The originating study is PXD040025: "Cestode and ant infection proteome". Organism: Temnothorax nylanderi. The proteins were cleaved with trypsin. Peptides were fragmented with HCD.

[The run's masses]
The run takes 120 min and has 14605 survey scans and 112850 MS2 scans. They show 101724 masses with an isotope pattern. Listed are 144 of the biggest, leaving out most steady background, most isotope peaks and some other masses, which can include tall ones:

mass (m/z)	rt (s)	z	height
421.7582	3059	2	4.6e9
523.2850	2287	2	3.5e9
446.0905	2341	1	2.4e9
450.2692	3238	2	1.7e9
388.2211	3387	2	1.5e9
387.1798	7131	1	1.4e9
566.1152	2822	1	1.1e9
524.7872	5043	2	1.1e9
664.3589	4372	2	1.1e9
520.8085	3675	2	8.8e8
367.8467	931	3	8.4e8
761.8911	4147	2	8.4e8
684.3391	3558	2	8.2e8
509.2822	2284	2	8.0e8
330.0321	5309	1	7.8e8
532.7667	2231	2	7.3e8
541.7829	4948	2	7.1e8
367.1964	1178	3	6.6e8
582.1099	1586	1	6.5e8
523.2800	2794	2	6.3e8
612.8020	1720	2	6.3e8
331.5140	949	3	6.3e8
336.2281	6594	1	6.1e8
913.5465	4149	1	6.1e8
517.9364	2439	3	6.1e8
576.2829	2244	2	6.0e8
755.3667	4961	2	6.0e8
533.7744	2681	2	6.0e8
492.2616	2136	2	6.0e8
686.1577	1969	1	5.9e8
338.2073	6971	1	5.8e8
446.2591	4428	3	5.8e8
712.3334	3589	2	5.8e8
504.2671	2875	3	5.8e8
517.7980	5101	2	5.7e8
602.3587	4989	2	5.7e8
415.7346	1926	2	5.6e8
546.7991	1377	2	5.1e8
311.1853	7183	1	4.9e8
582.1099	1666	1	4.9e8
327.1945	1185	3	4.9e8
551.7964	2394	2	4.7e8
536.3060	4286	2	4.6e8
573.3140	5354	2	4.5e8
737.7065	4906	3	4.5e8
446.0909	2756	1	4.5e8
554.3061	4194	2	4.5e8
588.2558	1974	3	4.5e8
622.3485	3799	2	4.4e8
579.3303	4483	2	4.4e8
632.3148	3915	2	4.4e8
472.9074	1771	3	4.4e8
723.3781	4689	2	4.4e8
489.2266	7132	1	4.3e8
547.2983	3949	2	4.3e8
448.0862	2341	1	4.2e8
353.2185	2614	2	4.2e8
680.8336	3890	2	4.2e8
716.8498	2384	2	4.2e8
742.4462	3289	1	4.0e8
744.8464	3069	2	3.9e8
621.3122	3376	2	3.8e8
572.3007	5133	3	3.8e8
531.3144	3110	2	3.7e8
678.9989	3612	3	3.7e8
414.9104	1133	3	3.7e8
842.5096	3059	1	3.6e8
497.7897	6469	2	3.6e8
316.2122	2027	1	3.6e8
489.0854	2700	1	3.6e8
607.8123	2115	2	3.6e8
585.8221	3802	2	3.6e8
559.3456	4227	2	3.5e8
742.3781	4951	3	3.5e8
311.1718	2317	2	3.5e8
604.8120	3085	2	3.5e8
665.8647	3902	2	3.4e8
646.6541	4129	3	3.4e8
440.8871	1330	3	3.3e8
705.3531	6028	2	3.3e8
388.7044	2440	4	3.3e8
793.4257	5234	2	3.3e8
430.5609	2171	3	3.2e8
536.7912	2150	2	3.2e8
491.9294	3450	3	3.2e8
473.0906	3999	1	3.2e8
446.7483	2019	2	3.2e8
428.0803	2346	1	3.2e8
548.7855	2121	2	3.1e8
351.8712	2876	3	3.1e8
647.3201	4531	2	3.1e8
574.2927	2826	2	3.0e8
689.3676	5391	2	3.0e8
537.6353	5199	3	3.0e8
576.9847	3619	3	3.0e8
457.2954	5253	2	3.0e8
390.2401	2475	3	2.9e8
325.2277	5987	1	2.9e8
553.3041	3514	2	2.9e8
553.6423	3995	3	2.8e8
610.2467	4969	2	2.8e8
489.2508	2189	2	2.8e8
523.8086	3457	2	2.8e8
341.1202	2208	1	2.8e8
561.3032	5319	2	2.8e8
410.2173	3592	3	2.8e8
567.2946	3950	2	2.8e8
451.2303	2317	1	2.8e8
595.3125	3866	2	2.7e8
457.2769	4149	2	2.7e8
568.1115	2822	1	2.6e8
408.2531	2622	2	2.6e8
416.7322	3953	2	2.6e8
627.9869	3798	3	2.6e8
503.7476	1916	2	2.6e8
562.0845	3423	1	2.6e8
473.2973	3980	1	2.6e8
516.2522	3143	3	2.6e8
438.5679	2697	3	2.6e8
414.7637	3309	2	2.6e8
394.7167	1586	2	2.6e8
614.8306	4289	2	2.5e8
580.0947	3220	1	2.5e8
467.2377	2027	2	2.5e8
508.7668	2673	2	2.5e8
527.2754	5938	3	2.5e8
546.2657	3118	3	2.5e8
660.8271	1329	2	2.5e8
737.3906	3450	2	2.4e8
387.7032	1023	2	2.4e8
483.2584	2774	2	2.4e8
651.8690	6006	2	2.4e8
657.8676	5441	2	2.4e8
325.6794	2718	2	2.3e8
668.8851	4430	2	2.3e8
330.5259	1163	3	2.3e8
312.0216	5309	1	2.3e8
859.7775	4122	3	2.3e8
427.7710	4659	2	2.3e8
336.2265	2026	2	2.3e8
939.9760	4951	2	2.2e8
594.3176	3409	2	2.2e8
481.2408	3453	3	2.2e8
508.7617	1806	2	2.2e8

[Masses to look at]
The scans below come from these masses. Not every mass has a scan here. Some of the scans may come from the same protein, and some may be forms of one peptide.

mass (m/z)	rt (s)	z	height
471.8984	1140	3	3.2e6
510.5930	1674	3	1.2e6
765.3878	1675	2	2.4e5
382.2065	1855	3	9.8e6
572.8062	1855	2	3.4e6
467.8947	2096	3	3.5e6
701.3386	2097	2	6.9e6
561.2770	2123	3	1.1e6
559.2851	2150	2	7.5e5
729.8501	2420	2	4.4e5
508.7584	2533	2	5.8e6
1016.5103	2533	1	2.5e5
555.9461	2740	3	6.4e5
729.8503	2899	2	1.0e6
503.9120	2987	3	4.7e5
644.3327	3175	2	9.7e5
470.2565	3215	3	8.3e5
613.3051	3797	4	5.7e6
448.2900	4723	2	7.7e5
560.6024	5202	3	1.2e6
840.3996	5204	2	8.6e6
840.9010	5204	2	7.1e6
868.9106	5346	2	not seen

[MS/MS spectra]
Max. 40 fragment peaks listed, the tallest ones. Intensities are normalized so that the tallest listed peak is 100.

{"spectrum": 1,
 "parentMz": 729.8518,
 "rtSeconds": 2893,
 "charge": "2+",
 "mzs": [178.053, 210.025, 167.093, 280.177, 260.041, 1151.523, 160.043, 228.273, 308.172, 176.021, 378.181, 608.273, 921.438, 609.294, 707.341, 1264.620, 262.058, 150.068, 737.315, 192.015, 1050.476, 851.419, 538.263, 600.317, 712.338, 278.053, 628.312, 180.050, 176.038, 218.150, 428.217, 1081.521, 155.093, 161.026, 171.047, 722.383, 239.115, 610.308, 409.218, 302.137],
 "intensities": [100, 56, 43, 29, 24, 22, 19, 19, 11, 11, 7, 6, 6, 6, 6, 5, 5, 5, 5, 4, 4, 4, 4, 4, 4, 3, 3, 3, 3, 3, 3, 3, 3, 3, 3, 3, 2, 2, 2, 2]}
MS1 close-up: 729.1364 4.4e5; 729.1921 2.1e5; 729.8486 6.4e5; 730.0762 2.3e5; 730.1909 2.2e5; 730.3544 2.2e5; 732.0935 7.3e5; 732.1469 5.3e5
Best candidate: H[+57.0215]ITEALETEC[+57.0215]AK - about even / [+57.0215]-HITEALETEC[+57.0215]AK - about even
Source protein: Transcriptional adapter (LOC112460015, A0A6J1QD14, Temnothorax curvispinosus)
Assignments (first sequence):
| m/z | ion |
|---|---|
| 167.093 | a1+ |
| 280.177 | a2+ |
| 1151.523 | y10+ |
| 308.172 | b2+ |
| 378.181 | y3+ |
| 608.273 | y5+ |
| 921.438 | y8+ |
| 609.294 | b5+ |
| 1264.620 | y11+ |
| 737.315 | y6+ |
| 1050.476 | y9+ |
| 851.419 | b7+ |
| 538.263 | b4+ |
| 218.150 | y2+ |
| 1081.521 | b9+ |
| 722.383 | b6+ |
| 409.218 | b3+ |
| 302.137 | internal-TEA |

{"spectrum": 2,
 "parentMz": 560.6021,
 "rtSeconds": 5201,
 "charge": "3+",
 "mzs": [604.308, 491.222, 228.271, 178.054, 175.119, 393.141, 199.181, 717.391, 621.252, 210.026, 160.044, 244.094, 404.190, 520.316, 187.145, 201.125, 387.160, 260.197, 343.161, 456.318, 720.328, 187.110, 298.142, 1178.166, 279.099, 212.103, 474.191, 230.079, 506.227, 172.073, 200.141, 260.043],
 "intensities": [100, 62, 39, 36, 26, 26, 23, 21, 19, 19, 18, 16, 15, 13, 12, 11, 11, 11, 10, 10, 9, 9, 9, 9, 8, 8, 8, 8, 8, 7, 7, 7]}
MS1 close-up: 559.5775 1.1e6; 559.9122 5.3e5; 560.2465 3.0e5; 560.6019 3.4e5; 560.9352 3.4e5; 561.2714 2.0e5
Best candidate: YDNIDVDQILSNDR - almost certain
Source protein: Transcriptional adapter (LOC112460015, A0A6J1QD14, Temnothorax curvispinosus)
Assignments:
| m/z | ion |
|---|---|
| 604.308 | y5+ |
| 491.222 | y4+ |
| 175.119 | y1+ |
| 393.141 | b3+ |
| 717.391 | y6+ |
| 621.252 | b5+ |
| 244.094 | internal-DQ |
| 404.190 | y3+ |
| 201.125 | internal-LS |
| 387.160 | y3-NH3+ |
| 343.161 | internal-DNI |
| 720.328 | b6+ |
| 279.099 | b2+ |
| 474.191 | y4-NH3+ |
| 230.079 | internal-DN |
| 506.227 | b4+ |

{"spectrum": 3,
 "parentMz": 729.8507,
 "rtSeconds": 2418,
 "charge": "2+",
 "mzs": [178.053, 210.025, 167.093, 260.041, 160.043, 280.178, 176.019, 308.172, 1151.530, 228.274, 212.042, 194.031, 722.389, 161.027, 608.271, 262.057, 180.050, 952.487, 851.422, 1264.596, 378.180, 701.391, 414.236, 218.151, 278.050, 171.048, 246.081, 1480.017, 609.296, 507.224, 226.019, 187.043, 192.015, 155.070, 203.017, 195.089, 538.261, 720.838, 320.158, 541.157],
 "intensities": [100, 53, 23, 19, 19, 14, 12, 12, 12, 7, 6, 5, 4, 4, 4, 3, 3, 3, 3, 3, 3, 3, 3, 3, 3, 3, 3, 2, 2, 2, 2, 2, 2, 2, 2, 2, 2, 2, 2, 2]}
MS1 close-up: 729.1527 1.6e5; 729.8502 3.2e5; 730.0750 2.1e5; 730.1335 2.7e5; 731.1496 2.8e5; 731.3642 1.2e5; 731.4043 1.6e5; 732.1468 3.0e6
Best candidate: H[+57.0215]ITEALETEC[+57.0215]AK - about even / [+57.0215]-HITEALETEC[+57.0215]AK - about even
Source protein: Transcriptional adapter (LOC112460015, A0A6J1QD14, Temnothorax curvispinosus)
Assignments (first sequence):
| m/z | ion |
|---|---|
| 167.093 | a1+ |
| 280.178 | a2+ |
| 308.172 | b2+ |
| 1151.530 | y10+ |
| 722.389 | b6+ |
| 608.271 | y5+ |
| 952.487 | b8+ |
| 851.422 | b7+ |
| 1264.596 | y11+ |
| 378.180 | y3+ |
| 218.151 | y2+ |
| 609.296 | b5+ |
| 507.224 | y4+ |
| 538.261 | b4+ |
| 720.838 | prec-H2O++ |

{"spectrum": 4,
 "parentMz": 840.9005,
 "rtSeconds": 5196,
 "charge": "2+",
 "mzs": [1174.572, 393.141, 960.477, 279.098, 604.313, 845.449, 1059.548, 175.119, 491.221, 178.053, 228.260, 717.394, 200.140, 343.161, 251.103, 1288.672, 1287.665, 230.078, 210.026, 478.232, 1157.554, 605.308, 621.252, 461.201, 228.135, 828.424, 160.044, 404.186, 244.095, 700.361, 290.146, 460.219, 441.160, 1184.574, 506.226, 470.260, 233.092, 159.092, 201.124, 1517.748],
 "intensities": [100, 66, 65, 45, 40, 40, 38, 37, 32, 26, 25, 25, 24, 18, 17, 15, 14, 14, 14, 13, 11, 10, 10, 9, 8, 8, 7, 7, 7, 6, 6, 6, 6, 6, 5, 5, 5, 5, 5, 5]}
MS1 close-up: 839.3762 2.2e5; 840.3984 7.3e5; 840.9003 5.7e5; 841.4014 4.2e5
Best candidate: YDNIDVDQILSNDR via the M+1 peak - almost certain
Source protein: Transcriptional adapter (LOC112460015, A0A6J1QD14, Temnothorax curvispinosus)
Assignments:
| m/z | ion |
|---|---|
| 1174.572 | y10+ |
| 393.141 | b3+ |
| 960.477 | y8+ |
| 279.098 | b2+ |
| 604.313 | y5+ |
| 845.449 | y7+ |
| 1059.548 | y9+ |
| 175.119 | y1+ |
| 491.221 | y4+ |
| 717.394 | y6+ |
| 200.140 | internal-NI-CO |
| 343.161 | internal-DNI |
| 251.103 | a2+ |
| 1288.672 | y11+ iso1 |
| 1287.665 | y11+ |
| 230.078 | internal-DN |
| 478.232 | a4+ |
| 1157.554 | y10-NH3+ |
| 621.252 | b5+ |
| 228.135 | internal-NI |
| 828.424 | y7-NH3+ |
| 404.186 | y3+ |
| 244.095 | internal-DQ |
| 700.361 | y6-NH3+ |
| 290.146 | y2+ |
| 506.226 | b4+ |
| 470.260 | internal-DQIL |
| 201.124 | internal-LS |

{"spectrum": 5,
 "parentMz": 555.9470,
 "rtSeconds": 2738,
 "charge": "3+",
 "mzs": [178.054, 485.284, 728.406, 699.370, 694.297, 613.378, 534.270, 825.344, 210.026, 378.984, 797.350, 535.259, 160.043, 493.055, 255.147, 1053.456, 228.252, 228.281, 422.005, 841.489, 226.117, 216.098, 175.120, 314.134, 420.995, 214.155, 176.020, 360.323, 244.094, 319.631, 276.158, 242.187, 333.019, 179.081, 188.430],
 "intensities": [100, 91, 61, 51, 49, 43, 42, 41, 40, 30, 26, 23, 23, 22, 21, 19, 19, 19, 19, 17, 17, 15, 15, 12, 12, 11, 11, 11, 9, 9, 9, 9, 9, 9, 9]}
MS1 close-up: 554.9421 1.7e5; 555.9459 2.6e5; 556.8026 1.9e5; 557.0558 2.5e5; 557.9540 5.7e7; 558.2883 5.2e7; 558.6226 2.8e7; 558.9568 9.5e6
Best candidate: RYVDC[+57.0215]MLDKPNVR - almost certain
Source protein: Transcriptional adapter (LOC112460015, A0A6J1QD14, Temnothorax curvispinosus)
Assignments:
| m/z | ion |
|---|---|
| 485.284 | y4+ |
| 728.406 | y6+ |
| 694.297 | b5+ |
| 613.378 | y5+ |
| 534.270 | b4+ |
| 825.344 | b6+ |
| 797.350 | a6+ |
| 1053.456 | b8+ |
| 841.489 | y7+ |
| 175.120 | y1+ |

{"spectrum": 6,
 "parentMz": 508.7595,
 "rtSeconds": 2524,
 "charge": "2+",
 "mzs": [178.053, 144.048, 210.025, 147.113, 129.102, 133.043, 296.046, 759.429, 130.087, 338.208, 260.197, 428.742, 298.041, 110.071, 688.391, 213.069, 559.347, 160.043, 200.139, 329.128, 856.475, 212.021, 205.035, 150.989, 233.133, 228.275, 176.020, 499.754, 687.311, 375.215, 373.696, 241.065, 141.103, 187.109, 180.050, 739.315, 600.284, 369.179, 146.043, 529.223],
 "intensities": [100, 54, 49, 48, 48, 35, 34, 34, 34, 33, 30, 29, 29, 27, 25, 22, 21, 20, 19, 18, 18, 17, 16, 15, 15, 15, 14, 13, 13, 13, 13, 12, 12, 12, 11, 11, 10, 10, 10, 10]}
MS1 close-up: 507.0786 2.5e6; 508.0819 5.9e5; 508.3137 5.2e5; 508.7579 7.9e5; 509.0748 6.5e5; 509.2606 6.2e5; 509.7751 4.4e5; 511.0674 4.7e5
Best candidate: C[+57.0215]PAEAVELK - almost certain
Source protein: Transcriptional adapter (LOC112460015, A0A6J1QD14, Temnothorax curvispinosus)
Assignments:
| m/z | ion |
|---|---|
| 147.113 | y1+ |
| 129.102 | y1-H2O+ |
| 133.043 | a1+ |
| 759.429 | y7+ |
| 130.087 | y1-NH3+ |
| 260.197 | y2+ |
| 428.742 | y8++ |
| 688.391 | y6+ |
| 559.347 | y5+ |
| 329.128 | b3+ |
| 856.475 | y8+ |
| 499.754 | prec-H2O++ |
| 739.315 | b7-H2O+ |
| 369.179 | internal-PAEA |

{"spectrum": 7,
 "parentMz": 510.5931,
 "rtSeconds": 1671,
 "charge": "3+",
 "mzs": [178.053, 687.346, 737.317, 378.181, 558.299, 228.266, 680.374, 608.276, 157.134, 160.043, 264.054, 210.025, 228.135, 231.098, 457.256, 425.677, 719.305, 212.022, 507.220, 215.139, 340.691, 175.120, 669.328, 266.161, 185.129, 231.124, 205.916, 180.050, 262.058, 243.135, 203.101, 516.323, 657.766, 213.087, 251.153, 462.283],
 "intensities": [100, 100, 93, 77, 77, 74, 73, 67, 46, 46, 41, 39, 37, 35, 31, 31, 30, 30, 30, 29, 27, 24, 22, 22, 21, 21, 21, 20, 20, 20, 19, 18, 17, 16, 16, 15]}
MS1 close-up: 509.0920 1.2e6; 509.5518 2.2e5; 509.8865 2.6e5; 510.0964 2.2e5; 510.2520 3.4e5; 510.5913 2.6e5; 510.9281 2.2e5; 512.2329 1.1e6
Best candidate: KHITEALETEC[+57.0215]AK - almost certain
Source protein: Transcriptional adapter (LOC112460015, A0A6J1QD14, Temnothorax curvispinosus)
Assignments:
| m/z | ion |
|---|---|
| 737.317 | y6+ |
| 378.181 | y3+ |
| 680.374 | b6+ |
| 608.276 | y5+ |
| 719.305 | y6-H2O+ |
| 507.220 | y4+ |
| 340.691 | b6++ |
| 266.161 | b2+ |
| 462.283 | b4-H2O+ |

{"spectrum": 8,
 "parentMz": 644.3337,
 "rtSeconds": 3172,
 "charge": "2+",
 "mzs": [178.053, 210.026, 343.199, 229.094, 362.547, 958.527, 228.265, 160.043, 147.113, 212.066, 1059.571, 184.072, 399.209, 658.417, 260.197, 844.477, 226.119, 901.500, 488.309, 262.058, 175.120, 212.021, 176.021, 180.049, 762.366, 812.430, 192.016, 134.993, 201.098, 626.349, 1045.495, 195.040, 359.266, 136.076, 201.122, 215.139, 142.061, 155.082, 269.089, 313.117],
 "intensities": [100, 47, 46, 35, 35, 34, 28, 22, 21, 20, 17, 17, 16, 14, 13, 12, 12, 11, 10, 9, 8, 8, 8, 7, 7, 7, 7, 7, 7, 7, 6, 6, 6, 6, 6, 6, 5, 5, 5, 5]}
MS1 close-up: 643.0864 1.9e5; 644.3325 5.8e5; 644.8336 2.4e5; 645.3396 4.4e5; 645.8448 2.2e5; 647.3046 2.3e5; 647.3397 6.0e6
Best candidate: NNTGGGEGIEVLK - almost certain
Source protein: Phosphatidylinositol transfer protein alpha isoform-like (LOC112458798, A0A6J1QC88, Temnothorax curvispinosus)
Assignments:
| m/z | ion |
|---|---|
| 229.094 | b2+ |
| 958.527 | y10+ |
| 147.113 | y1+ |
| 212.066 | b2-NH3+ |
| 1059.571 | y11+ |
| 658.417 | y6+ |
| 260.197 | y2+ |
| 844.477 | y8+ |
| 901.500 | y9+ |
| 488.309 | y4+ |
| 201.098 | a2+ |
| 359.266 | y3+ |
| 313.117 | b3-NH3+ |

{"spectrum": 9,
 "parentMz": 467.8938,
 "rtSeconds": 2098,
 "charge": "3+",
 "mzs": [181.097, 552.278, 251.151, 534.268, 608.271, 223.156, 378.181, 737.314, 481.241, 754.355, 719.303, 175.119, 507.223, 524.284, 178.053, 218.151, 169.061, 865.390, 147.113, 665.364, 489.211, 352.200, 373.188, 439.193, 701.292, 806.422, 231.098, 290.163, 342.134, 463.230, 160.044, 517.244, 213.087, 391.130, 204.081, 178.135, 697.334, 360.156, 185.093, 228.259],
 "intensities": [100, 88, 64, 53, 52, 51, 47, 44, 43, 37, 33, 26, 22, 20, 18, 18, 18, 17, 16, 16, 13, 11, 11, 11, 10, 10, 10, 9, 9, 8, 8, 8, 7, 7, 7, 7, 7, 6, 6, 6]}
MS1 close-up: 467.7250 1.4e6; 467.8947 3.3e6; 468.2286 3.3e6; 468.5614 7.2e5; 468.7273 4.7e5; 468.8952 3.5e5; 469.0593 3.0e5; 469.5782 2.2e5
Relative to scan 7, the neutral mass is about 128.10 Da lighter. Recurring here: that scan's y3+, y4+, y5+ and y6+. Shifted by that mass: that scan's b6+ to 552.278 (b5+ here).
Best candidate: HITEALETEC[+57.0215]AK - almost certain
Source protein: Transcriptional adapter (LOC112460015, A0A6J1QD14, Temnothorax curvispinosus)
Assignments:
| m/z | ion |
|---|---|
| 552.278 | b5+ |
| 251.151 | b2+ |
| 534.268 | b5-H2O+ |
| 608.271 | y5+ |
| 223.156 | a2+ |
| 378.181 | y3+ |
| 737.314 | y6+ |
| 481.241 | b4+ |
| 719.303 | y6-H2O+ |
| 507.223 | y4+ |
| 524.284 | a5+ |
| 218.151 | y2+ |
| 147.113 | y1+ |
| 665.364 | b6+ |
| 489.211 | y4-H2O+ |
| 352.200 | b3+ |
| 231.098 | internal-TE |
| 463.230 | b4-H2O+ |
| 213.087 | internal-TE-H2O |
| 391.130 | internal-TEC[+57.0215] |
| 360.156 | y6-H2O++ |

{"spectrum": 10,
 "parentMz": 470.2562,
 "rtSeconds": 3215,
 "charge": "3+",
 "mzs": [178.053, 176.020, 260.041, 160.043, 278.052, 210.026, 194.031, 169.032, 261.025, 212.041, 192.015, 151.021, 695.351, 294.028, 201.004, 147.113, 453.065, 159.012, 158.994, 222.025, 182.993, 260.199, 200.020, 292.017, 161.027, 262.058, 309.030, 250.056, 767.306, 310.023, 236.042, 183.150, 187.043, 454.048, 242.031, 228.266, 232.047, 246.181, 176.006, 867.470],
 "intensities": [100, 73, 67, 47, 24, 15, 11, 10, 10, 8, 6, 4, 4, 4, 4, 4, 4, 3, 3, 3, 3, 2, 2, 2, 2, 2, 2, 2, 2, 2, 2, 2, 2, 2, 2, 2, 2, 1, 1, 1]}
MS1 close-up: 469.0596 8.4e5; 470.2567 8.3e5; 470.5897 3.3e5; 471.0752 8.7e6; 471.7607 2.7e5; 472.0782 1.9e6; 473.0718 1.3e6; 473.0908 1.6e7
Best candidate: RHGEDGDLGLVLK - highly likely
Source protein: Calnexin-like isoform X2 (LOC112454967, A0A6J1PU38, Temnothorax curvispinosus)
Assignments:
| m/z | ion |
|---|---|
| 147.113 | y1+ |
| 260.199 | y2+ |
| 767.306 | b7+ |

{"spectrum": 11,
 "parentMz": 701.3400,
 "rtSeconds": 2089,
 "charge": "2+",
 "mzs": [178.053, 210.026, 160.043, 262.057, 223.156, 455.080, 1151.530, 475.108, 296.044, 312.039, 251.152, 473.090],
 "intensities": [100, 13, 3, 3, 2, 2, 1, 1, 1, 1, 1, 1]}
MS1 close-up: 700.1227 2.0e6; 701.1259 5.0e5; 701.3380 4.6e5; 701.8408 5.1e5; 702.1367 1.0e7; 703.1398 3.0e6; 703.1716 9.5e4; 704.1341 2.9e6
Best candidate: HITEALETEC[+57.0215]AK - about even
Source protein: Transcriptional adapter (LOC112460015, A0A6J1QD14, Temnothorax curvispinosus), if the peptide is right
Assignments:
| m/z | ion |
|---|---|
| 223.156 | a2+ |
| 1151.530 | y10+ |
| 251.152 | b2+ |

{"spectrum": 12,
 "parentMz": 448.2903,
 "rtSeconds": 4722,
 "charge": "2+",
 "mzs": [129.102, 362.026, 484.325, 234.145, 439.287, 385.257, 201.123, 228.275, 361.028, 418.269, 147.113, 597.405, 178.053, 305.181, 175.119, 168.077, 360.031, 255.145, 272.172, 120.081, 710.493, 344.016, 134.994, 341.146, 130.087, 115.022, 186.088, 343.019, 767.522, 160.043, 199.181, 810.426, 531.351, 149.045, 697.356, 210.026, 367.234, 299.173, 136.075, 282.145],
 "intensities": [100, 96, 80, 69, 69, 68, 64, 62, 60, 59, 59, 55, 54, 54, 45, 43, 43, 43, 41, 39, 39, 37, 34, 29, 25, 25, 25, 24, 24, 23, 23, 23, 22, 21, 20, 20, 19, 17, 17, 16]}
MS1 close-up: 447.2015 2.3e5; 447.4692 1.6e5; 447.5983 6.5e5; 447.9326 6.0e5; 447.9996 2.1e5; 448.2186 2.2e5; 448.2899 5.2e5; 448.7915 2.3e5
Best candidate: QGLLVLPR - almost certain
Source protein: Protein amnionless (LOC112454456, A0A6J1PPI6, Temnothorax curvispinosus)
Assignments:
| m/z | ion |
|---|---|
| 484.325 | y4+ |
| 439.287 | prec-H2O++ |
| 385.257 | y3+ |
| 597.405 | y5+ |
| 175.119 | y1+ |
| 168.077 | b2-H2O+ |
| 255.145 | y2-NH3+ |
| 272.172 | y2+ |
| 710.493 | y6+ |
| 186.088 | b2+ |
| 767.522 | y7+ |
| 299.173 | b3+ |
| 282.145 | b3-NH3+ |

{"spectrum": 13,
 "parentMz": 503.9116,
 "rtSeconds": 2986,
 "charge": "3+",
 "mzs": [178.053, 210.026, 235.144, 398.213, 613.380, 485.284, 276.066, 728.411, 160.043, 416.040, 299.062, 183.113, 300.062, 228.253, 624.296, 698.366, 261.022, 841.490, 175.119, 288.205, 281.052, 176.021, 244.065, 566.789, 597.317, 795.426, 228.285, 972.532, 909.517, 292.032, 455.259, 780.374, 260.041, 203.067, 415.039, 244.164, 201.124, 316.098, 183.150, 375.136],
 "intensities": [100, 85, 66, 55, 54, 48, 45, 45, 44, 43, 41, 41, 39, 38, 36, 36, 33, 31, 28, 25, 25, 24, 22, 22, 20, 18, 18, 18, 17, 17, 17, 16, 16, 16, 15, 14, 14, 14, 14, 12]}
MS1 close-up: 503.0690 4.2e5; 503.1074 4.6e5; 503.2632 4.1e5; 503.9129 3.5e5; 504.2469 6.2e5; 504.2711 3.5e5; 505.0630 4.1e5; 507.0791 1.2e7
Compared with scan 5, the neutral mass is about 156.11 Da lighter. Shared peaks include scan 5's y1+, y4+, y5+, y6+ and y7+.
Best candidate: YVDC[+57.0215]MLDKPNVR - almost certain
Source protein: Transcriptional adapter (LOC112460015, A0A6J1QD14, Temnothorax curvispinosus)
Assignments:
| m/z | ion |
|---|---|
| 235.144 | a2+ |
| 613.380 | y5+ |
| 485.284 | y4+ |
| 728.411 | y6+ |
| 624.296 | y10++ |
| 841.490 | y7+ |
| 175.119 | y1+ |
| 566.789 | y9++ |
| 972.532 | y8+ |
| 375.136 | internal-VDC[+57.0215] |

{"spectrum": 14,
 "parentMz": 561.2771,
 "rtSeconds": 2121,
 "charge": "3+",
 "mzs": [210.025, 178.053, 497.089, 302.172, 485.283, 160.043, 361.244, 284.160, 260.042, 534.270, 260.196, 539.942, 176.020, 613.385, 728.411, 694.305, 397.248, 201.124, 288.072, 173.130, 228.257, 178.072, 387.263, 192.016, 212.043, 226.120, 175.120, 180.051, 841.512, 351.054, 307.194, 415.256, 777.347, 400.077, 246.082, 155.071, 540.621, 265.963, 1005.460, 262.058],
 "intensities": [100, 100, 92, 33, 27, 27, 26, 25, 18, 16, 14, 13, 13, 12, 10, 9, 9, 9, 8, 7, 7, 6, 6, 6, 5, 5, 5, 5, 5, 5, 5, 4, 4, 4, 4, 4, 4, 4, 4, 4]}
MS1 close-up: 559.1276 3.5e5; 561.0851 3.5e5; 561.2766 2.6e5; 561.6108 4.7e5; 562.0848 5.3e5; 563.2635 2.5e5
Compared with scan 5, this peptide measures about 15.99 Da heavier. Recurring here: scan 5's b4+, b5+, y1+, y4+, y5+ and y6+.
Best candidate: RYVDC[+57.0215]M[+15.9949]LDKPNVR - highly likely
Source protein: Transcriptional adapter (LOC112460015, A0A6J1QD14, Temnothorax curvispinosus)
Assignments:
| m/z | ion |
|---|---|
| 485.283 | y4+ |
| 534.270 | b4+ |
| 613.385 | y5+ |
| 728.411 | y6+ |
| 694.305 | b5+ |
| 175.120 | y1+ |
| 307.194 | y5++ |

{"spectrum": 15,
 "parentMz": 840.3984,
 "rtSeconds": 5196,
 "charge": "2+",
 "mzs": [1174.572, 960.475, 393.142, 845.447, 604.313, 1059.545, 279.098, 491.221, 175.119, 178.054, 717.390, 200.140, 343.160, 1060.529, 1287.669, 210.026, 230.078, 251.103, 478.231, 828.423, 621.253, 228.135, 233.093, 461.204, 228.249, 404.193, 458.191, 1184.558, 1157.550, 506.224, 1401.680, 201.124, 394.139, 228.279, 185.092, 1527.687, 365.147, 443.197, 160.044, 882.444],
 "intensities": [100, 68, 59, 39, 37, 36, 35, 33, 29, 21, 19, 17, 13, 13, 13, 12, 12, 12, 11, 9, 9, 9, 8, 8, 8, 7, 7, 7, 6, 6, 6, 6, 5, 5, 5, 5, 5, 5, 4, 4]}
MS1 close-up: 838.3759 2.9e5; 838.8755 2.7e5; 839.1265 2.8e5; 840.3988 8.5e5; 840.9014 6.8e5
The same neutral mass as scan 2, in a different charge state and at about the same time. Shared peaks include scan 2's b2+, b3+, b4+, b5+, y1+, y3+, y4+ and y6+.
Best candidate: YDNIDVDQILSNDR - almost certain
Source protein: Transcriptional adapter (LOC112460015, A0A6J1QD14, Temnothorax curvispinosus)
Assignments:
| m/z | ion |
|---|---|
| 1174.572 | y10+ |
| 960.475 | y8+ |
| 393.142 | b3+ |
| 845.447 | y7+ |
| 1059.545 | y9+ |
| 279.098 | b2+ |
| 491.221 | y4+ |
| 175.119 | y1+ |
| 717.390 | y6+ |
| 200.140 | internal-NI-CO |
| 343.160 | internal-DNI |
| 230.078 | internal-DN |
| 251.103 | a2+ |
| 478.231 | a4+ |
| 828.423 | y7-NH3+ |
| 621.253 | b5+ |
| 228.135 | internal-NI |
| 404.193 | y3+ |
| 458.191 | internal-DNID |
| 1157.550 | y10-NH3+ |
| 506.224 | b4+ |
| 201.124 | internal-LS |
| 365.147 | a3+ |

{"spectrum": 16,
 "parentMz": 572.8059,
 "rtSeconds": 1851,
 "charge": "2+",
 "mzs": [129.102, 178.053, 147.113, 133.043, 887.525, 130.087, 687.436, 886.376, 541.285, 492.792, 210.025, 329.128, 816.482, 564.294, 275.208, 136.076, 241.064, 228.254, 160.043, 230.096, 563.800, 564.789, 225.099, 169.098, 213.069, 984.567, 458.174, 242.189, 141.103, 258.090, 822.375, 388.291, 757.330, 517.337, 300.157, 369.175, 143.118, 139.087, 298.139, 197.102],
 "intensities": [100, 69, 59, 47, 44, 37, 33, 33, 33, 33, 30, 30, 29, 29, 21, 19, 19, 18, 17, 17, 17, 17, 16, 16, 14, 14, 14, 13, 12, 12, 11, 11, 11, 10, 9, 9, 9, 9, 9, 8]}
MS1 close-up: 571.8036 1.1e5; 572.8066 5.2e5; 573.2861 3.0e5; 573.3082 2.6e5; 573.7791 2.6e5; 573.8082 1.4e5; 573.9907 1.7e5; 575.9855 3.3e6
Relative to scan 6, the neutral mass is about 128.09 Da heavier. Recurring here: scan 6's b3+ and y1+. Moved by the same mass: scan 6's y2+ to 388.291 (y3+ here), y5+ to 687.436 (y6+ here), y6+ to 816.482 (y7+ here), y7+ to 887.525 (y8+ here), y8+ to 984.567 (y9+ here).
Best candidate: C[+57.0215]PAEAVELKK - almost certain
Source protein: Transcriptional adapter (LOC112460015, A0A6J1QD14, Temnothorax curvispinosus)
Assignments:
| m/z | ion |
|---|---|
| 129.102 | y1-H2O+ |
| 147.113 | y1+ |
| 133.043 | a1+ |
| 887.525 | y8+ |
| 130.087 | y1-NH3+ |
| 687.436 | y6+ |
| 492.792 | y9++ |
| 329.128 | b3+ |
| 816.482 | y7+ |
| 564.294 | prec-NH3++ |
| 275.208 | y2+ |
| 230.096 | a2+ |
| 563.800 | prec-H2O++ |
| 169.098 | internal-PA |
| 984.567 | y9+ |
| 458.174 | b4+ |
| 242.189 | internal-LK |
| 141.103 | internal-PA-CO |
| 258.090 | b2+ |
| 388.291 | y3+ |
| 757.330 | b7+ |
| 517.337 | y4+ |
| 300.157 | internal-EAV |
| 369.175 | internal-PAEA |
| 298.139 | internal-PAE |

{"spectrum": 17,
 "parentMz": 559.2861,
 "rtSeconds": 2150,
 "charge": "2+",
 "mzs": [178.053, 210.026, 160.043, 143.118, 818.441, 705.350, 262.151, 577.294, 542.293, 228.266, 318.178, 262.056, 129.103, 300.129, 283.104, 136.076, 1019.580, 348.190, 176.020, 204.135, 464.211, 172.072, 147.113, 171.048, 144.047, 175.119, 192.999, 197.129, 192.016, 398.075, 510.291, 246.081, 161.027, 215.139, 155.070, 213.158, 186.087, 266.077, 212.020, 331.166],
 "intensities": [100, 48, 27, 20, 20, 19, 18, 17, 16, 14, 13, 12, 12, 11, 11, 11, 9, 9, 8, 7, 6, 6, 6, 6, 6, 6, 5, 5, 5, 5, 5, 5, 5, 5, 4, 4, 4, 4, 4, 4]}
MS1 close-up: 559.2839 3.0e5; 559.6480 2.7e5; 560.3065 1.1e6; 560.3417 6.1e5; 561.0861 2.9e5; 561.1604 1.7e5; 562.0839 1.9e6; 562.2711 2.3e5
Best candidate: NGQLQLSDSR - almost certain
Source protein: Protein amnionless (LOC112454456, A0A6J1PPI6, Temnothorax curvispinosus)
Assignments:
| m/z | ion |
|---|---|
| 818.441 | y7+ |
| 705.350 | y6+ |
| 262.151 | y2+ |
| 577.294 | y5+ |
| 300.129 | b3+ |
| 283.104 | b3-NH3+ |
| 464.211 | y4+ |
| 172.072 | b2+ |
| 175.119 | y1+ |

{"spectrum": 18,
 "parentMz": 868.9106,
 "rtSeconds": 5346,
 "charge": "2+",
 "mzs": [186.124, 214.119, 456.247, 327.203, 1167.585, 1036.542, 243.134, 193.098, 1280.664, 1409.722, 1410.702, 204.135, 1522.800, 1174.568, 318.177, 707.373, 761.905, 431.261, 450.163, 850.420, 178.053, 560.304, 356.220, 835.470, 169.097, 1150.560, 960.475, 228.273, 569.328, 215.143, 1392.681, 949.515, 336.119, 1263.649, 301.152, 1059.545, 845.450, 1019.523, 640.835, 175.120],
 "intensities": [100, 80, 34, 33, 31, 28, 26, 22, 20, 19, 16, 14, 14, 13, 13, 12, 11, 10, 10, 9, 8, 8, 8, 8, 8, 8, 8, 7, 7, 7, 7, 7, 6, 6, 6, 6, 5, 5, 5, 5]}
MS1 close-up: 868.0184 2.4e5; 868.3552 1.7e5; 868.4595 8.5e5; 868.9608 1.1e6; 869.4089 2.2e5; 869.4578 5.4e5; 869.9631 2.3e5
Best candidate: [+57.0215]-YDNIDVDQILSNDR - less likely
Source protein: Transcriptional adapter (LOC112460015, A0A6J1QD14, Temnothorax curvispinosus), if the peptide is right
Assignments:
| m/z | ion |
|---|---|
| 193.098 | a1+ |
| 1174.568 | y10+ |
| 450.163 | b3+ |
| 960.475 | y8+ |
| 336.119 | b2+ |
| 1059.545 | y9+ |
| 845.450 | y7+ |
| 175.120 | y1+ |

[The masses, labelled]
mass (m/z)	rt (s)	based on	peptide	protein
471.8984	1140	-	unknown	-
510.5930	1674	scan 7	KHITEALETEC[+57.0215]AK	Transcriptional adapter (A0A6J1QD14)
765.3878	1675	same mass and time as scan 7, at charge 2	KHITEALETEC[+57.0215]AK	Transcriptional adapter (A0A6J1QD14)
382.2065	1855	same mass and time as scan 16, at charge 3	C[+57.0215]PAEAVELKK	Transcriptional adapter (A0A6J1QD14)
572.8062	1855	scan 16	C[+57.0215]PAEAVELKK	Transcriptional adapter (A0A6J1QD14)
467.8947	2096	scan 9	HITEALETEC[+57.0215]AK	Transcriptional adapter (A0A6J1QD14)
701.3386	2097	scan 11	HITEALETEC[+57.0215]AK (uncertain)	Transcriptional adapter (A0A6J1QD14), if the peptide is right
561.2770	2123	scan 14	RYVDC[+57.0215]M[+15.9949]LDKPNVR	Transcriptional adapter (A0A6J1QD14)
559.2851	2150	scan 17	NGQLQLSDSR	Protein amnionless (A0A6J1PPI6)
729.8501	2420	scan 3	H[+57.0215]ITEALETEC[+57.0215]AK (site uncertain)	Transcriptional adapter (A0A6J1QD14)
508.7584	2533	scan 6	C[+57.0215]PAEAVELK	Transcriptional adapter (A0A6J1QD14)
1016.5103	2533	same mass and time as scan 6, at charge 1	C[+57.0215]PAEAVELK	Transcriptional adapter (A0A6J1QD14)
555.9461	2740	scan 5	RYVDC[+57.0215]MLDKPNVR	Transcriptional adapter (A0A6J1QD14)
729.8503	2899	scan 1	H[+57.0215]ITEALETEC[+57.0215]AK (site uncertain)	Transcriptional adapter (A0A6J1QD14)
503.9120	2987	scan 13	YVDC[+57.0215]MLDKPNVR	Transcriptional adapter (A0A6J1QD14)
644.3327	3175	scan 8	NNTGGGEGIEVLK	Phosphatidylinositol transfer protein alpha isoform-like (A0A6J1QC88)
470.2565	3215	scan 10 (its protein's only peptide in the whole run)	RHGEDGDLGLVLK	Calnexin-like isoform X2 (A0A6J1PU38) (rests on one peptide)
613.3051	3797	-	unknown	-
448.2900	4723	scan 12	QGLLVLPR	Protein amnionless (A0A6J1PPI6)
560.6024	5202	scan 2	YDNIDVDQILSNDR	Transcriptional adapter (A0A6J1QD14)
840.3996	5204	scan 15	YDNIDVDQILSNDR	Transcriptional adapter (A0A6J1QD14)
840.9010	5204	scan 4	YDNIDVDQILSNDR via the M+1 peak	Transcriptional adapter (A0A6J1QD14)
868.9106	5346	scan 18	[+57.0215]-YDNIDVDQILSNDR (only a guess)	Transcriptional adapter (A0A6J1QD14), if the peptide is right

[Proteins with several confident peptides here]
- Scans 1, 2, 3, 4, 5, 6, 7, 9, 13, 14, 15 and 16: 7 peptides of Transcriptional adapter (LOC112460015, A0A6J1QD14, Temnothorax curvispinosus). These scans cover residues 492-505 and 509-543 of its 595 residues. Scans 11 and 18 may belong here too.
- Scans 12 and 17: 2 peptides of Protein amnionless (LOC112454456, A0A6J1PPI6, Temnothorax curvispinosus). These scans cover residues 81-98 of its 481 residues.